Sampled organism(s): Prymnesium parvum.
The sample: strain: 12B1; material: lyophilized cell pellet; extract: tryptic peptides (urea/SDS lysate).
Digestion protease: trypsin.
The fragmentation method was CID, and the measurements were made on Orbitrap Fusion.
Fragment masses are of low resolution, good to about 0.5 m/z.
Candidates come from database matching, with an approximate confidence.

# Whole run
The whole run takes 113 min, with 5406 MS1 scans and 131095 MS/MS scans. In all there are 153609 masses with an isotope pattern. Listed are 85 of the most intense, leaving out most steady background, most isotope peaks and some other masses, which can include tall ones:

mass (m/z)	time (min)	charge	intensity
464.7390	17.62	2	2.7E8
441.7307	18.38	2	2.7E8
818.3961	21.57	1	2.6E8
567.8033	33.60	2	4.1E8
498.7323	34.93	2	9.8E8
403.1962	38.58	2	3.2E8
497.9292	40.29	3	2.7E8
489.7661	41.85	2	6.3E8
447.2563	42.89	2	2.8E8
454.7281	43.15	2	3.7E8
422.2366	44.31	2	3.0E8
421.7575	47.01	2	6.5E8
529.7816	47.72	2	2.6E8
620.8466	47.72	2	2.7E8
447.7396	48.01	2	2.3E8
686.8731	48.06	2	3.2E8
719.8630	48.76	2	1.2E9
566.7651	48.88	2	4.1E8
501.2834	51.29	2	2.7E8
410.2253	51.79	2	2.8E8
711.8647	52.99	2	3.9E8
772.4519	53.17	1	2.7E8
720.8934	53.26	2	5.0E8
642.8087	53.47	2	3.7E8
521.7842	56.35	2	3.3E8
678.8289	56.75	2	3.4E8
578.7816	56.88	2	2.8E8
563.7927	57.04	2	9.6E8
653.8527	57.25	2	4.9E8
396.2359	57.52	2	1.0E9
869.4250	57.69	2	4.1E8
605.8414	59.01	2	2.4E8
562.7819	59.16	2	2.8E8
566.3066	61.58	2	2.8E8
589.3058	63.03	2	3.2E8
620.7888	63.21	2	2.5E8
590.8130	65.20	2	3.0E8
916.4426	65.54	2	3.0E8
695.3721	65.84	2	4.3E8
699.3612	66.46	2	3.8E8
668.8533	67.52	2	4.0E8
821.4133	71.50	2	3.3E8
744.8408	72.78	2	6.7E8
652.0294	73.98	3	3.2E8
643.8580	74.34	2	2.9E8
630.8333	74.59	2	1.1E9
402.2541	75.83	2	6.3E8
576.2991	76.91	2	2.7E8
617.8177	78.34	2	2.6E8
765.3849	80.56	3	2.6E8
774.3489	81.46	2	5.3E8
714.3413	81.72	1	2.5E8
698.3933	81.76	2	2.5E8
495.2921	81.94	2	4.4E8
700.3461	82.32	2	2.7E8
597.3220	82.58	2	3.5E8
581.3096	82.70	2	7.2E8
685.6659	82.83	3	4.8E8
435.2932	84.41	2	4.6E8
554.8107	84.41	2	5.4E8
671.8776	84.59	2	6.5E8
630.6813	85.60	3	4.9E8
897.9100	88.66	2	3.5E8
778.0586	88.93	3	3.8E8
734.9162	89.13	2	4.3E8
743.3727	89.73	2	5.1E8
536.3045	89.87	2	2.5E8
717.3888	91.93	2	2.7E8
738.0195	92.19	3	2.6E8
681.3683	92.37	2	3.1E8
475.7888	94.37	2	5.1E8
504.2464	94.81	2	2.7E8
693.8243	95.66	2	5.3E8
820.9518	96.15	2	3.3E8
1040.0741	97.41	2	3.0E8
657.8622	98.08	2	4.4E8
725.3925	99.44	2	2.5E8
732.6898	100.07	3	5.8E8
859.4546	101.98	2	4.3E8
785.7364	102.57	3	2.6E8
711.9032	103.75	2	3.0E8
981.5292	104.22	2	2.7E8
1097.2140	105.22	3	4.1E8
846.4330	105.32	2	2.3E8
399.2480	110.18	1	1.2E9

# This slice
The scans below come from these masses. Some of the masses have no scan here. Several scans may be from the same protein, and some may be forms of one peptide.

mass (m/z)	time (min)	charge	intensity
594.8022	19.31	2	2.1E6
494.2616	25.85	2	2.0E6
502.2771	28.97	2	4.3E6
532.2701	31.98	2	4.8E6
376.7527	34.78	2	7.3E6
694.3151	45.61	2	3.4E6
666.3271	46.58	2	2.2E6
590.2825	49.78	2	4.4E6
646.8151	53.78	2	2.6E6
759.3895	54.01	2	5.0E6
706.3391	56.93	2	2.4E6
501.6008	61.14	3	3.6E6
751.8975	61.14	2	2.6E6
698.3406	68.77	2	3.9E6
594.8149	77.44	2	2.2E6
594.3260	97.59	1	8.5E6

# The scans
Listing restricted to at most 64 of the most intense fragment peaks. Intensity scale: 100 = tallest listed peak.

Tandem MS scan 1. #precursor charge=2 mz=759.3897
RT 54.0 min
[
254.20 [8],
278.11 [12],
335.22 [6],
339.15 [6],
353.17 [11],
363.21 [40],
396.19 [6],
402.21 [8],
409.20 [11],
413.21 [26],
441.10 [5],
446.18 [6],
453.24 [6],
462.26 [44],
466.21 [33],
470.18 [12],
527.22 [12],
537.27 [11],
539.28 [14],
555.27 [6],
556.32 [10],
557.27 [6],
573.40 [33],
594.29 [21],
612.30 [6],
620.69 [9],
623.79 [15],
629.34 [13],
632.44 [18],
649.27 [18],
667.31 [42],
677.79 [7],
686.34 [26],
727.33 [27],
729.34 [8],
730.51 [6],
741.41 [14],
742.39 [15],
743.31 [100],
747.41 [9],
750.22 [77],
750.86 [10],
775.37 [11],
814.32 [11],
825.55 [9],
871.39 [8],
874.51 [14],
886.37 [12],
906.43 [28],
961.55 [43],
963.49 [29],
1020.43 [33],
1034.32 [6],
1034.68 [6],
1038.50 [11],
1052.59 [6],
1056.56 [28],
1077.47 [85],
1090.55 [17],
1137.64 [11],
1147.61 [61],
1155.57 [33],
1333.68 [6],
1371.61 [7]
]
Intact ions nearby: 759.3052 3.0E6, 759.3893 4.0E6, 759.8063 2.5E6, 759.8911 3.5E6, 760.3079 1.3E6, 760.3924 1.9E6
Call: ALSVGESNQGIVSEK (99%)
Protein: Uncharacterized protein (AB1Y20_001252, A0AB34K793)
Ions assigned:
363.21,y_3
462.26,y_4
632.44,y_6
874.51,y_8
961.55,y_9
1090.55,y_10
1147.61,y_11
623.79,y_12++
1333.68,y_13
667.31,y_13++
886.37,b_9
1056.56,b_11
1155.57,b_12
1371.61,b_14
742.39,y_7-H2O
254.20,b_3-H2O
353.17,b_4-H2O
539.28,b_6-H2O
741.41,b_8-NH3
1038.50,b_11-H2O
1137.64,b_12-H2O
750.22,p-H2O++

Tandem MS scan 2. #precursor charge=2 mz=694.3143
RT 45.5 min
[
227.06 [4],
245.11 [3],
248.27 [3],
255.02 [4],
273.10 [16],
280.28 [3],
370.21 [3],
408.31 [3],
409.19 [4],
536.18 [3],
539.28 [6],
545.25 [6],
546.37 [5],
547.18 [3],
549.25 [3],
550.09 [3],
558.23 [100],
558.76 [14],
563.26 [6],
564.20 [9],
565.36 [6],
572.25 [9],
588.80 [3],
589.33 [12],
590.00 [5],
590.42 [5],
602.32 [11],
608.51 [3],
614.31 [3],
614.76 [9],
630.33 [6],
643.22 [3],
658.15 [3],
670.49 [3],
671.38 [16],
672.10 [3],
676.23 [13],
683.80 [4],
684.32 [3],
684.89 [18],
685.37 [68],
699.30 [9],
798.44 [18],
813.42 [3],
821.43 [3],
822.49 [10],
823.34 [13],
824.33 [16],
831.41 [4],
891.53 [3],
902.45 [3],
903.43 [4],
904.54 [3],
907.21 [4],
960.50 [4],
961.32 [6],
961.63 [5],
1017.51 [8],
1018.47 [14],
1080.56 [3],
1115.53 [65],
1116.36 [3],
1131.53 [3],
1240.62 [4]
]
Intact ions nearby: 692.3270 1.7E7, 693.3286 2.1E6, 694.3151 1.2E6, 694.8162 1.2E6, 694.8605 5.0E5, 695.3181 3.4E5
Call: GGGTPGYVC[Carbamidomethyl]YGATK (99%)
Protein: Protochlorophyllide reductase (AB1Y20_001813, A0AB34KCA2)
Ions assigned:
248.27,y_2
539.28,y_5
699.30,y_6
798.44,y_7
1018.47,y_9
1115.53,y_10
558.23,y_10++
273.10,b_4
370.21,b_5
255.02,b_4-H2O
409.19,b_6-H2O
572.25,b_7-H2O
671.38,b_8-H2O
831.41,b_9-H2O
245.11,a_4
685.37,p-H2O++
1116.36,y_10 M+1

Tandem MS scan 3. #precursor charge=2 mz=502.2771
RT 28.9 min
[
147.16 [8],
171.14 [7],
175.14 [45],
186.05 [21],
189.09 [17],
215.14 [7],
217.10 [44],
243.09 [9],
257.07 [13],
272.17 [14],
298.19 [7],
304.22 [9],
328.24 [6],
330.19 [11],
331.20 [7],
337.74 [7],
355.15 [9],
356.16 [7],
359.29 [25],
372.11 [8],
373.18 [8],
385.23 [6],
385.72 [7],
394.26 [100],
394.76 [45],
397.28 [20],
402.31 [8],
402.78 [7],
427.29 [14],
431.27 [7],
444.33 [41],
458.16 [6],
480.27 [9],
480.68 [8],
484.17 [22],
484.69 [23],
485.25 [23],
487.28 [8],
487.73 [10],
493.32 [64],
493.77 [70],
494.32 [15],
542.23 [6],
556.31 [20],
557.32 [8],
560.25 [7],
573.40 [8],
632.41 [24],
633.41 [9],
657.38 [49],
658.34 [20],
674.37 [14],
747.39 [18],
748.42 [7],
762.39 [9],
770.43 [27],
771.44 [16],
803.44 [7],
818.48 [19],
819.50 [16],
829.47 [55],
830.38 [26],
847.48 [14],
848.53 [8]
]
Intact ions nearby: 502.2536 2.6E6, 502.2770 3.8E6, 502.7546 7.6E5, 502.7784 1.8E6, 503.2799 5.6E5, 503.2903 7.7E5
Call: SEITELRR (90%)
Protein: Keratin, type I cytoskeletal 10 (KRT10, P13645, Homo sapiens) (or a close relative), a common contaminant
Ions assigned:
175.14,y_1
444.33,y_3
573.40,y_4
674.37,y_5
337.74,y_5++
394.26,y_6++
217.10,b_2
330.19,b_3
431.27,b_4
560.25,b_5
829.47,b_7
427.29,y_3-NH3
556.31,y_4-NH3
770.43,y_6-NH3
542.23,b_5-H2O
189.09,a_2
493.77,p-H2O++
557.32,y_4-NH3 M+1
771.44,y_6-NH3 M+1
830.38,b_7 M+1

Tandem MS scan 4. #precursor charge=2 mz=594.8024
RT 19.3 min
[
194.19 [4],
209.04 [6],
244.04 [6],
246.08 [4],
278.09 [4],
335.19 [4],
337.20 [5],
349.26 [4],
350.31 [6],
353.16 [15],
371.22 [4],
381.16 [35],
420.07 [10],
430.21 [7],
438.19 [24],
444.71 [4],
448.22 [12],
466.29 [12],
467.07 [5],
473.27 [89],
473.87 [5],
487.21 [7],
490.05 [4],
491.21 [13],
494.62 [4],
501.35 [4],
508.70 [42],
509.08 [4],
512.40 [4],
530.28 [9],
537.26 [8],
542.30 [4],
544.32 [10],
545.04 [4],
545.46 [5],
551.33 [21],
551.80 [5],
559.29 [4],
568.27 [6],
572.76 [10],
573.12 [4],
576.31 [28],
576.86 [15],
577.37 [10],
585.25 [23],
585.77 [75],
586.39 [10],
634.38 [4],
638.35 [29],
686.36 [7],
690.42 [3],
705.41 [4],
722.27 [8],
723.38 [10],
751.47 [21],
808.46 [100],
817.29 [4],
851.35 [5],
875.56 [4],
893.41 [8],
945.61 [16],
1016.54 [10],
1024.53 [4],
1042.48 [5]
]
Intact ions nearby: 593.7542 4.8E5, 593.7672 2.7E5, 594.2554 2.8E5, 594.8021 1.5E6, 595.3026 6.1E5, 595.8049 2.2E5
Call: TAAHGITASTMK (99%)
Protein: Uncharacterized protein (AB1Y20_001252, A0AB34K793)
Ions assigned:
278.09,y_2
466.29,y_4
537.26,y_5
638.35,y_6
751.47,y_7
808.46,y_8
945.61,y_9
473.27,y_9++
1016.54,y_10
508.70,y_10++
544.32,y_11++
244.04,b_3
381.16,b_4
438.19,b_5
551.33,b_6
723.38,b_8
1042.48,b_11
448.22,y_4-H2O
634.38,b_7-H2O
705.41,b_8-H2O
893.41,b_10-H2O
1024.53,b_11-H2O
353.16,a_4
585.77,p-H2O++

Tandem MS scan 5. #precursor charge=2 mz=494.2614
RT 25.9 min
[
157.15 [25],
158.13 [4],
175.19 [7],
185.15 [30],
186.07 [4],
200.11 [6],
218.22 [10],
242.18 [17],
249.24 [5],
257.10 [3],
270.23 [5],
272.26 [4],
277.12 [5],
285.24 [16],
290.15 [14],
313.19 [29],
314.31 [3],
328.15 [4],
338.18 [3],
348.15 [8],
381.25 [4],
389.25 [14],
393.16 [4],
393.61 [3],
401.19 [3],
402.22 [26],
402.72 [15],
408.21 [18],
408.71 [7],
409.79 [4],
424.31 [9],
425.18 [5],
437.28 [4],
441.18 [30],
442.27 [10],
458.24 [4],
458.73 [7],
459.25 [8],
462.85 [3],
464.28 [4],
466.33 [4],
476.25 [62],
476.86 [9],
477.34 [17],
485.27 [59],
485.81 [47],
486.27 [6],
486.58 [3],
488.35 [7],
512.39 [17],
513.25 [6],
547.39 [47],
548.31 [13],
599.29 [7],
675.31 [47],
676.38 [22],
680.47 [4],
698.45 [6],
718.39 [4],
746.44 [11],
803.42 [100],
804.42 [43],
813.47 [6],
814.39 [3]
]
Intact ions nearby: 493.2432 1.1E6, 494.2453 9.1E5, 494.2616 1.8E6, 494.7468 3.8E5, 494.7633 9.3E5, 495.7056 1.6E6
Call: ALGAQASVDR (99%)
Protein: Uncharacterized protein (AB1Y20_010797, A0AB34IPJ1)
Ions assigned:
175.19,y_1
290.15,y_2
389.25,y_3
476.25,y_4
547.39,y_5
675.31,y_6
338.18,y_6++
746.44,y_7
803.42,y_8
402.22,y_8++
458.73,y_9++
185.15,b_2
242.18,b_3
313.19,b_4
441.18,b_5
512.39,b_6
599.29,b_7
698.45,b_8
813.47,b_9
458.24,y_4-H2O
424.31,b_5-NH3
680.47,b_8-H2O
285.24,a_4
157.15,a_2 or y_1-H2O
485.27,p-H2O++
442.27,b_5 M+1
513.25,b_6 M+1
548.31,y_5 M+1
676.38,y_6 M+1
804.42,y_8 M+1
814.39,b_9 M+1

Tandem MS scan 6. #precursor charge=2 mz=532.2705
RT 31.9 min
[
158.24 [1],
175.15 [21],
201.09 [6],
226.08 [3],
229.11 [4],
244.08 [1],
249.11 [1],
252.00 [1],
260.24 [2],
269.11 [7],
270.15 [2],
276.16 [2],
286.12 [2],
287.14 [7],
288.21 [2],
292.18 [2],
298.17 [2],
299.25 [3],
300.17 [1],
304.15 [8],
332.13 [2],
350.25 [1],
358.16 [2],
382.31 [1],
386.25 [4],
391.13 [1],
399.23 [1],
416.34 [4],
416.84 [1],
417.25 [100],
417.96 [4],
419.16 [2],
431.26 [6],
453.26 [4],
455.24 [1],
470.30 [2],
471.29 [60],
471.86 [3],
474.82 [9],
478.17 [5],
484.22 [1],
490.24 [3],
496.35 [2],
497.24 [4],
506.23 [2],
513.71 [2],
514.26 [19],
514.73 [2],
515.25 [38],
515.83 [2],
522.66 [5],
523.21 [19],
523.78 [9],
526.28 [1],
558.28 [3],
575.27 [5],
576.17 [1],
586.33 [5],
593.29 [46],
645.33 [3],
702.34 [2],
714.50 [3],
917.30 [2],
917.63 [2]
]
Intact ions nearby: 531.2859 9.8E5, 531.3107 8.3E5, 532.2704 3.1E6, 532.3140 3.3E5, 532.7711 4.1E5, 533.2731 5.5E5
Call: DSFKDPNLK (99%)
Protein: Uncharacterized protein (AB1Y20_001252, A0AB34K793)
Ions assigned:
471.29,y_4
586.33,y_5
714.50,y_6
431.26,y_7++
474.82,y_8++
478.17,b_4
593.29,b_5
917.30,b_8
453.26,y_4-H2O
332.13,b_3-H2O
575.27,b_5-H2O
175.15,a_2
523.21,p-H2O++

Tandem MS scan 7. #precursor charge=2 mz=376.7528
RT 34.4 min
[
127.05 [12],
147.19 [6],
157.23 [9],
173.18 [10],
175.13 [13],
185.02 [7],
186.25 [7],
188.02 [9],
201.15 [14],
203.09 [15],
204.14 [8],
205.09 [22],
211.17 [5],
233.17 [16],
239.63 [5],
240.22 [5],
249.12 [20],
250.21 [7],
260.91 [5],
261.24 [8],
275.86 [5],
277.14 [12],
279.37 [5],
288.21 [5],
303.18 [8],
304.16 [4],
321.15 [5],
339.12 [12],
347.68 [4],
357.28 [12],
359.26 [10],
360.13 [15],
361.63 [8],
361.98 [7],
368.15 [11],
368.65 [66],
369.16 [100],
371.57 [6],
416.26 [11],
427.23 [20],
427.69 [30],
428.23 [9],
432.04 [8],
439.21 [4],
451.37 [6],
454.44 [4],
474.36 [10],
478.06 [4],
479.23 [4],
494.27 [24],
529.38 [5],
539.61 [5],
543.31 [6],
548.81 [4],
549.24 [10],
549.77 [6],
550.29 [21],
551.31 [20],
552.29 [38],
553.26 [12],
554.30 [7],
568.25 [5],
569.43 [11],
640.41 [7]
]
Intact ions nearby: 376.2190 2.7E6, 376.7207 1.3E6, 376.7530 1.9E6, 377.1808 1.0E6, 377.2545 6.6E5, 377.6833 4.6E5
Call: none found

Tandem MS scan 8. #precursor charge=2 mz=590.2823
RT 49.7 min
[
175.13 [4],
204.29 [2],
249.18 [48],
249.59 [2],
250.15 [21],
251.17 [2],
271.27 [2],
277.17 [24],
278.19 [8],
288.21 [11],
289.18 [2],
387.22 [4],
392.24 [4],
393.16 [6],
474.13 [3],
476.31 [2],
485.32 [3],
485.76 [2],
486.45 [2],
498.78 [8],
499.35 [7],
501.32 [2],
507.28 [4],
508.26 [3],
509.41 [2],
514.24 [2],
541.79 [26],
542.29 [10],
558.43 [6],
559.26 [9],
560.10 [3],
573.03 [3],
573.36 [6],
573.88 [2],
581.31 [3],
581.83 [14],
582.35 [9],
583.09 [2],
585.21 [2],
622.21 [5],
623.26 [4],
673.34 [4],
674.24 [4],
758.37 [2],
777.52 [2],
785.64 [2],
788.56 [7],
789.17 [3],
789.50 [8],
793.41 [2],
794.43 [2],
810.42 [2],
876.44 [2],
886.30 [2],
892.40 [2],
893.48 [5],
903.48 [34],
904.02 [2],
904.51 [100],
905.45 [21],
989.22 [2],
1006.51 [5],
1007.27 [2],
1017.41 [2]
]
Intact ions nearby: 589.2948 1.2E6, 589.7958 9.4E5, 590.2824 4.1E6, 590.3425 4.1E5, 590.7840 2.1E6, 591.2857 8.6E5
Call: YIDDDGNVIR (99%)
Protein: Protochlorophyllide reductase (AB1Y20_001813, A0AB34KCA2)
Ions assigned:
175.13,y_1
288.21,y_2
387.22,y_3
501.32,y_4
558.43,y_5
673.34,y_6
788.56,y_7
903.48,y_8
277.17,b_2
392.24,b_3
507.28,b_4
622.21,b_5
793.41,b_7
892.40,b_8
249.18,a_2
581.31,p-H2O++

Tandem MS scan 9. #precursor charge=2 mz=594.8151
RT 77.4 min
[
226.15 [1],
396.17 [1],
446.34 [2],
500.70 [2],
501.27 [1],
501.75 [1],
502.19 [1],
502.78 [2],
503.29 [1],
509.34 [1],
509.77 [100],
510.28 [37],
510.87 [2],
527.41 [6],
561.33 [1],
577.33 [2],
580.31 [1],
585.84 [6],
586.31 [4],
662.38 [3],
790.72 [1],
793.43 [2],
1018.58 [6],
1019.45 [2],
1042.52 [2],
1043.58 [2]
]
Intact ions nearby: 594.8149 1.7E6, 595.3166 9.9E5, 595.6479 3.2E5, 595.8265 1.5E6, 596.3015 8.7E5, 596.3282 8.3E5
Call: GLPQMTDSLVK (99%)
Protein: Protochlorophyllide reductase (AB1Y20_001813, A0AB34KCA2)
Ions assigned:
446.34,y_4
662.38,y_6
793.43,y_7
1018.58,y_9
509.77,y_9++
527.41,b_5
1042.52,b_10
585.84,p-H2O++
1019.45,y_9 M+1
1043.58,b_10 M+1

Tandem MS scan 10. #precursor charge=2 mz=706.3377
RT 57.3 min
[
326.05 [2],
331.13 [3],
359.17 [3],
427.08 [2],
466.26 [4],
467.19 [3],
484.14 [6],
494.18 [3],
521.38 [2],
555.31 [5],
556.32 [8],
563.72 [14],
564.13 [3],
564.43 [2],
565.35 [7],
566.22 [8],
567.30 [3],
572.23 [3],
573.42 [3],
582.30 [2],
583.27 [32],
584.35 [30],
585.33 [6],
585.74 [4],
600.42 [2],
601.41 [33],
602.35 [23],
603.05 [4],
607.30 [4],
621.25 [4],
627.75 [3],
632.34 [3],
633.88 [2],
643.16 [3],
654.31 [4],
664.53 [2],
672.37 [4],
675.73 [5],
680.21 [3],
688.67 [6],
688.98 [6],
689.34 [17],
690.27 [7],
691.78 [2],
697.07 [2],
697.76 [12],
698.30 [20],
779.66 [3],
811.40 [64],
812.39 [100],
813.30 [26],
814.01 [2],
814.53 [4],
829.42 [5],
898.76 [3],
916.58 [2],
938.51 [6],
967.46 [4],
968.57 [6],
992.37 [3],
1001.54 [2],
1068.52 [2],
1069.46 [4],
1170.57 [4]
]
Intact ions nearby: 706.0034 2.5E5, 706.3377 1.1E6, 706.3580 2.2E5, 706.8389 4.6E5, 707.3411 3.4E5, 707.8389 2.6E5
Call: ELTTGVPGYEM[Oxidation]AK (98%)
Protein: Protochlorophyllide reductase (AB1Y20_001813, A0AB34KCA2)
Ions assigned:
494.18,y_4
811.40,y_7
967.46,y_9
1068.52,y_10
601.41,b_6
698.30,b_7
583.27,b_6-H2O

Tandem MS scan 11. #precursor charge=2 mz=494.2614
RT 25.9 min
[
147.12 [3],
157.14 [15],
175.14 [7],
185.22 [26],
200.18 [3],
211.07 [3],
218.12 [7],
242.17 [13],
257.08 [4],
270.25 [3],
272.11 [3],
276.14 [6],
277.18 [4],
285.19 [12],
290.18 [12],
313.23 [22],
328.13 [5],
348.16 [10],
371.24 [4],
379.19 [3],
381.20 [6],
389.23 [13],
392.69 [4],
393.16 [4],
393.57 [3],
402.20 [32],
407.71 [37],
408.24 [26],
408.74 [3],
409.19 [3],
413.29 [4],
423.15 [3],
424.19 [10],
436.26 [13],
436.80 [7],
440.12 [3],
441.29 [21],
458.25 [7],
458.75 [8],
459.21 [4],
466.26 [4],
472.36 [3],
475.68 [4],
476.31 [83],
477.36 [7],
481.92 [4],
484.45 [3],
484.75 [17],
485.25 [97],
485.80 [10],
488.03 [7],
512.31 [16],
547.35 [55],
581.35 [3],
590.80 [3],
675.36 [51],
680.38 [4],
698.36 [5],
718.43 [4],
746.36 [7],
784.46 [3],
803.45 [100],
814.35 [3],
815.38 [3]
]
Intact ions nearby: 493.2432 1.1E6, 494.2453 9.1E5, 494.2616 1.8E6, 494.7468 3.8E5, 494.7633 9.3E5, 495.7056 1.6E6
Same precursor as scan 5 and at about the same time. Shared peaks include scan 5's y_2, y_3, y_4, y_5, y_6, y_7, y_8 and y_8++.
Call: ALGAQASVDR (99%)
Protein: Uncharacterized protein (AB1Y20_010797, A0AB34IPJ1)
Ions assigned:
175.14,y_1
290.18,y_2
389.23,y_3
476.31,y_4
547.35,y_5
675.36,y_6
746.36,y_7
803.45,y_8
402.20,y_8++
185.22,b_2
242.17,b_3
313.23,b_4
441.29,b_5
512.31,b_6
698.36,b_8
371.24,y_3-H2O
458.25,y_4-H2O
424.19,b_5-NH3
581.35,b_7-H2O
680.38,b_8-H2O
285.19,a_4
413.29,a_5
157.14,a_2 or y_1-H2O
485.25,p-H2O++
477.36,y_4 M+1

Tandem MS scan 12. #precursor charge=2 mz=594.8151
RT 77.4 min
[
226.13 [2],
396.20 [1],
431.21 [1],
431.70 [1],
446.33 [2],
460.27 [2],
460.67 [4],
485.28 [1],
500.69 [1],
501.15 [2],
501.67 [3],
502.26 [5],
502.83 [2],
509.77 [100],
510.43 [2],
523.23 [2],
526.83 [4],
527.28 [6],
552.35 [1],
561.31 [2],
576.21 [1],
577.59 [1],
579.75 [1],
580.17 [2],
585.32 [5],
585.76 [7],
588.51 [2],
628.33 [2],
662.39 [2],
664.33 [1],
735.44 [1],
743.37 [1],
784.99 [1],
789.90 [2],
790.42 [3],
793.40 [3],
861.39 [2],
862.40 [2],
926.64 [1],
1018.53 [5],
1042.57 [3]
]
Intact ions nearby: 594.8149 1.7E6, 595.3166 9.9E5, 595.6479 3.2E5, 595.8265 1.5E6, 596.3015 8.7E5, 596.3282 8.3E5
Same precursor as scan 9 and at about the same time. Shared peaks include scan 9's b_5, b_10, y_4, y_6, y_7, y_9 and y_9++.
Call: GLPQMTDSLVK (99%)
Protein: Protochlorophyllide reductase (AB1Y20_001813, A0AB34KCA2)
Ions assigned:
446.33,y_4
662.39,y_6
793.40,y_7
1018.53,y_9
509.77,y_9++
527.28,b_5
628.33,b_6
743.37,b_7
1042.57,b_10
585.76,p-H2O++

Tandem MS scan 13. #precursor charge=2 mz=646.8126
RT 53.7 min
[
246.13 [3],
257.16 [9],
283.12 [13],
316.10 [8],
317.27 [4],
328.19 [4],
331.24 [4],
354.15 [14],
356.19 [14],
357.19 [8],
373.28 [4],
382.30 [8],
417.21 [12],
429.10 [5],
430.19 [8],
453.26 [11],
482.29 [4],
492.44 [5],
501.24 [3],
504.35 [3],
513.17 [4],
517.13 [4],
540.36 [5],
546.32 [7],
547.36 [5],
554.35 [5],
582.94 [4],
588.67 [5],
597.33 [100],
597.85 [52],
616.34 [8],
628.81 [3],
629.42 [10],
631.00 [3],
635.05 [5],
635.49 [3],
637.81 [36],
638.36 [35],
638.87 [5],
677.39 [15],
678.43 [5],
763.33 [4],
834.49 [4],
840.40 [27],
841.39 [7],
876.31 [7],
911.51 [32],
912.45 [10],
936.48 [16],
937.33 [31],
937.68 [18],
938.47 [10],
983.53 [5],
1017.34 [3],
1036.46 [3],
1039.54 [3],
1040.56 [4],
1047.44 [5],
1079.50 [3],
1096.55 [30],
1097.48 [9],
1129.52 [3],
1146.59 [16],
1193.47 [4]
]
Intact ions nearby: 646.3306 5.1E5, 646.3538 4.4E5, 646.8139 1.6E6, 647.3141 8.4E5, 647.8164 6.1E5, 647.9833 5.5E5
Call: VPGQAYMENGVK (99%)
Protein: Protochlorophyllide reductase (AB1Y20_001813, A0AB34KCA2)
Ions assigned:
246.13,y_2
417.21,y_4
546.32,y_5
677.39,y_6
840.40,y_7
911.51,y_8
1039.54,y_9
1096.55,y_10
597.33,y_11++
382.30,b_4
453.26,b_5
616.34,b_6
876.31,b_8
1047.44,b_10
1146.59,b_11
1079.50,y_10-NH3
1129.52,b_11-NH3
637.81,p-H2O++
678.43,y_6 M+1
841.39,y_7 M+1
912.45,y_8 M+1
1097.48,y_10 M+1

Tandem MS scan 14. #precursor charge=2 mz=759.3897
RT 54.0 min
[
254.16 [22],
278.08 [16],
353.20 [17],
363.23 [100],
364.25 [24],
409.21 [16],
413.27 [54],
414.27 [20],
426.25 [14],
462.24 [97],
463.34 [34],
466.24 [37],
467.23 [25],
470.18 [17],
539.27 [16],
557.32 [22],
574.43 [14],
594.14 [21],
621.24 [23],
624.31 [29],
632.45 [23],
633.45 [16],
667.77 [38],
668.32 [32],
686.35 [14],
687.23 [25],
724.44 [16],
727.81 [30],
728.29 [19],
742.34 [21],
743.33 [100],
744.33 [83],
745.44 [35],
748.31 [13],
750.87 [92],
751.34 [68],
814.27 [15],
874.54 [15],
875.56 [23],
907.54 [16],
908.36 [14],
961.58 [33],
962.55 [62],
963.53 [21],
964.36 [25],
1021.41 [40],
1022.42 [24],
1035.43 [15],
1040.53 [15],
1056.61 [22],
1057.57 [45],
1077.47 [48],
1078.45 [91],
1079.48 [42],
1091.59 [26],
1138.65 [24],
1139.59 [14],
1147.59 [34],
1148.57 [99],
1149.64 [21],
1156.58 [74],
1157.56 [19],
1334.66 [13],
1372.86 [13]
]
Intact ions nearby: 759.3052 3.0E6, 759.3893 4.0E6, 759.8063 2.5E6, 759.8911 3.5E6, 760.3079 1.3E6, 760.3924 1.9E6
Same precursor as scan 1 and at about the same time. The peaks in common include scan 1's b_11, y_3, y_4, y_6, y_8, y_9, y_11 and y_13++.
Call: ALSVGESNQGIVSEK (99%)
Protein: Uncharacterized protein (AB1Y20_001252, A0AB34K793)
Ions assigned:
363.23,y_3
462.24,y_4
632.45,y_6
874.54,y_8
961.58,y_9
1147.59,y_11
574.43,y_11++
667.77,y_13++
557.32,b_6
1056.61,b_11
742.34,y_7-H2O
254.16,b_3-H2O
353.20,b_4-H2O
539.27,b_6-H2O
1138.65,b_12-NH3
364.25,y_3 M+1
463.34,y_4 M+1
1139.59,b_12-NH3 M+1

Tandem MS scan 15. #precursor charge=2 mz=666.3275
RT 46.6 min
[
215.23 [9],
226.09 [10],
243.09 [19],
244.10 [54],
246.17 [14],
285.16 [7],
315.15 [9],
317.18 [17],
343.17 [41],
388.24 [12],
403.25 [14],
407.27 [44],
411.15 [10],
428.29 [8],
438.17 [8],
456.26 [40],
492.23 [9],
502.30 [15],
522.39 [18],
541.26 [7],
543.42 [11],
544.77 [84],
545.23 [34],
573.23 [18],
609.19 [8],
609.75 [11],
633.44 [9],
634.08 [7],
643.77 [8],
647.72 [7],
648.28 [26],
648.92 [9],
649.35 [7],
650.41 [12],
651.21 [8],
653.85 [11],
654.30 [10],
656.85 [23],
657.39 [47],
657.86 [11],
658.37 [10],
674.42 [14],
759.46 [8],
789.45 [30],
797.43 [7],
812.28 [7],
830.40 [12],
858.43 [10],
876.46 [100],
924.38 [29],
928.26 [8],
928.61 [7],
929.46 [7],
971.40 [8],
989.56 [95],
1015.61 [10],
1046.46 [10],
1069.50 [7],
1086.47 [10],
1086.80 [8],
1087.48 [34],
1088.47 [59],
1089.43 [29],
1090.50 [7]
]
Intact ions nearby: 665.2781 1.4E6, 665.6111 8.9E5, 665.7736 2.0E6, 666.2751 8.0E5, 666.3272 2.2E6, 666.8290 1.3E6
Call: DGAVLSDTANAAAR (99%)
Protein: Dihydroorotase (AB1Y20_015190, A0AB34K0M9)
Ions assigned:
246.17,y_2
317.18,y_3
388.24,y_4
502.30,y_5
573.23,y_6
674.42,y_7
789.45,y_8
876.46,y_9
989.56,y_10
1088.47,y_11
544.77,y_11++
244.10,b_3
343.17,b_4
456.26,b_5
543.42,b_6
759.46,b_8
830.40,b_9
1015.61,b_11
1086.47,b_12
858.43,y_9-H2O
226.09,b_3-H2O
438.17,b_5-H2O
812.28,b_9-H2O
1069.50,b_12-NH3
315.15,a_4
428.29,a_5
657.39,p-H2O++
1089.43,y_11 M+1

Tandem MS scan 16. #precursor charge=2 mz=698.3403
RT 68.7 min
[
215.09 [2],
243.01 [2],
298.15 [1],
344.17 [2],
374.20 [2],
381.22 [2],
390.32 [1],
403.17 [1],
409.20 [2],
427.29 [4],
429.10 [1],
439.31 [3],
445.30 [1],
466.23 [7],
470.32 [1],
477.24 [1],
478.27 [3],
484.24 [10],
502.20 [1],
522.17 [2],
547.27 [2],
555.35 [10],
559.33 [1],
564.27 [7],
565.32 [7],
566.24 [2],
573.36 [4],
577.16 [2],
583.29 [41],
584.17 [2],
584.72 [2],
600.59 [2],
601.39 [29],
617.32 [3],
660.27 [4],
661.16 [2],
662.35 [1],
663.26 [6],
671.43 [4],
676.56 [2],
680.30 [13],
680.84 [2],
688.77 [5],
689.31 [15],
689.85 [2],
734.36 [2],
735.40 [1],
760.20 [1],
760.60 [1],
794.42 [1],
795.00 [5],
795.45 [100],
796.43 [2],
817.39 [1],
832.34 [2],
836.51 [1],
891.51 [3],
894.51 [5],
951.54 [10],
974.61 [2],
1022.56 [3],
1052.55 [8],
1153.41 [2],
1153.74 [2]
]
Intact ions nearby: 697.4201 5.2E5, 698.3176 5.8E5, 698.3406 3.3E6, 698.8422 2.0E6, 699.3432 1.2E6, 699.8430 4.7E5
Against scan 10, this peptide measures about 15.99 Da lighter. The peaks in common include that scan's b_6. Shifted by that mass: scan 10's y_4 to 478.27, y_7 to 795.45, y_9 to 951.54, y_10 to 1052.55.
Call: ELTTGVPGYEMAK (99%)
Protein: Protochlorophyllide reductase (AB1Y20_001813, A0AB34KCA2)
Ions assigned:
478.27,y_4
795.45,y_7
894.51,y_8
951.54,y_9
1052.55,y_10
1153.74,y_11
601.39,b_6
427.29,b_4-H2O
484.24,b_5-H2O
583.29,b_6-H2O
573.36,a_6
680.30,y_6-H2O or b_7-H2O
689.31,p-H2O++
584.17,b_6-H2O M+1
796.43,y_7 M+1

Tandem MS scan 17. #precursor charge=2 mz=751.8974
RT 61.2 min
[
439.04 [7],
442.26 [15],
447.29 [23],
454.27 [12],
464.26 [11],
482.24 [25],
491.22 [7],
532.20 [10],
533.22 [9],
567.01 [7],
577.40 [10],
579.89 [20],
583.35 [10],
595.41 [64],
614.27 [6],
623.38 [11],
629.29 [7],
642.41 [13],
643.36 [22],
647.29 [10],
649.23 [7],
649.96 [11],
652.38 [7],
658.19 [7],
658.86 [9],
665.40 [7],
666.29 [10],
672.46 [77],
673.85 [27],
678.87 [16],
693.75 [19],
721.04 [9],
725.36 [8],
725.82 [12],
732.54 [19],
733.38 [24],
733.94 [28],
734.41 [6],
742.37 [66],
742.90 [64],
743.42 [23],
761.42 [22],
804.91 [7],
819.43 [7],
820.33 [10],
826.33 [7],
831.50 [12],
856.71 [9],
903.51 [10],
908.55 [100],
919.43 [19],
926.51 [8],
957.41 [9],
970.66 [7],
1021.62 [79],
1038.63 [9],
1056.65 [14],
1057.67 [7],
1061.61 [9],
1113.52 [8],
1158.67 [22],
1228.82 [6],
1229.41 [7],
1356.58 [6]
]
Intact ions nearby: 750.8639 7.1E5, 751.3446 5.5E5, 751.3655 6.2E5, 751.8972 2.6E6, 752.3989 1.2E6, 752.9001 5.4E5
Call: GVTSHIFNTVGSGVK (99%)
Protein: Protochlorophyllide reductase (AB1Y20_001813, A0AB34KCA2)
Ions assigned:
447.29,y_5
647.29,y_7
761.42,y_8
908.55,y_9
1021.62,y_10
1158.67,y_11
579.89,y_11++
623.38,y_12++
673.85,y_13++
482.24,b_5
595.41,b_6
742.37,b_7
957.41,b_9
1056.65,b_10
1113.52,b_11
678.87,b_14++
464.26,b_5-H2O
577.40,b_6-H2O
1038.63,b_10-H2O
454.27,a_5
742.90,p-H2O++
1057.67,b_10 M+1

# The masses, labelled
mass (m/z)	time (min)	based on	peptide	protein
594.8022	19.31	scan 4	TAAHGITASTMK	Uncharacterized protein (A0AB34K793)
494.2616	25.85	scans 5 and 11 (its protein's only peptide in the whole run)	ALGAQASVDR	Uncharacterized protein (A0AB34IPJ1) (rests on one peptide)
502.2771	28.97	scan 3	SEITELRR	KRT10 of Homo sapiens (or a close relative), a contaminant
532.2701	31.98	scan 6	DSFKDPNLK	Uncharacterized protein (A0AB34K793)
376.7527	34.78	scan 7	unknown	-
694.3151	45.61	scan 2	GGGTPGYVC[Carbamidomethyl]YGATK	Protochlorophyllide reductase (A0AB34KCA2)
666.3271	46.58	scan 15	DGAVLSDTANAAAR	Dihydroorotase (A0AB34K0M9)
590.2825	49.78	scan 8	YIDDDGNVIR	Protochlorophyllide reductase (A0AB34KCA2)
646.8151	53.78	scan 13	VPGQAYMENGVK	Protochlorophyllide reductase (A0AB34KCA2)
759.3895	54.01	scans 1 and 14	ALSVGESNQGIVSEK	Uncharacterized protein (A0AB34K793)
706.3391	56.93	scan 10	ELTTGVPGYEM[Oxidation]AK	Protochlorophyllide reductase (A0AB34KCA2)
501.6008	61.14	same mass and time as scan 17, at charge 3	GVTSHIFNTVGSGVK	Protochlorophyllide reductase (A0AB34KCA2)
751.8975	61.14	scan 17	GVTSHIFNTVGSGVK	Protochlorophyllide reductase (A0AB34KCA2)
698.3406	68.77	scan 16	ELTTGVPGYEMAK	Protochlorophyllide reductase (A0AB34KCA2)
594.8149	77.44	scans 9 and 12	GLPQMTDSLVK	Protochlorophyllide reductase (A0AB34KCA2)
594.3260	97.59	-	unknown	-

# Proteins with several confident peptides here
- Scans 1, 4, 6 and 14: 3 peptides of Uncharacterized protein (AB1Y20_001252, A0AB34K793). These scans cover residues 41-61 and 128-142 of its 152 residues.
- Scans 2, 8, 9, 10, 12, 13, 16 and 17: 6 peptides of Protochlorophyllide reductase (AB1Y20_001813, A0AB34KCA2). These scans cover residues 178-206, 208-231 and 316-337 of its 340 residues.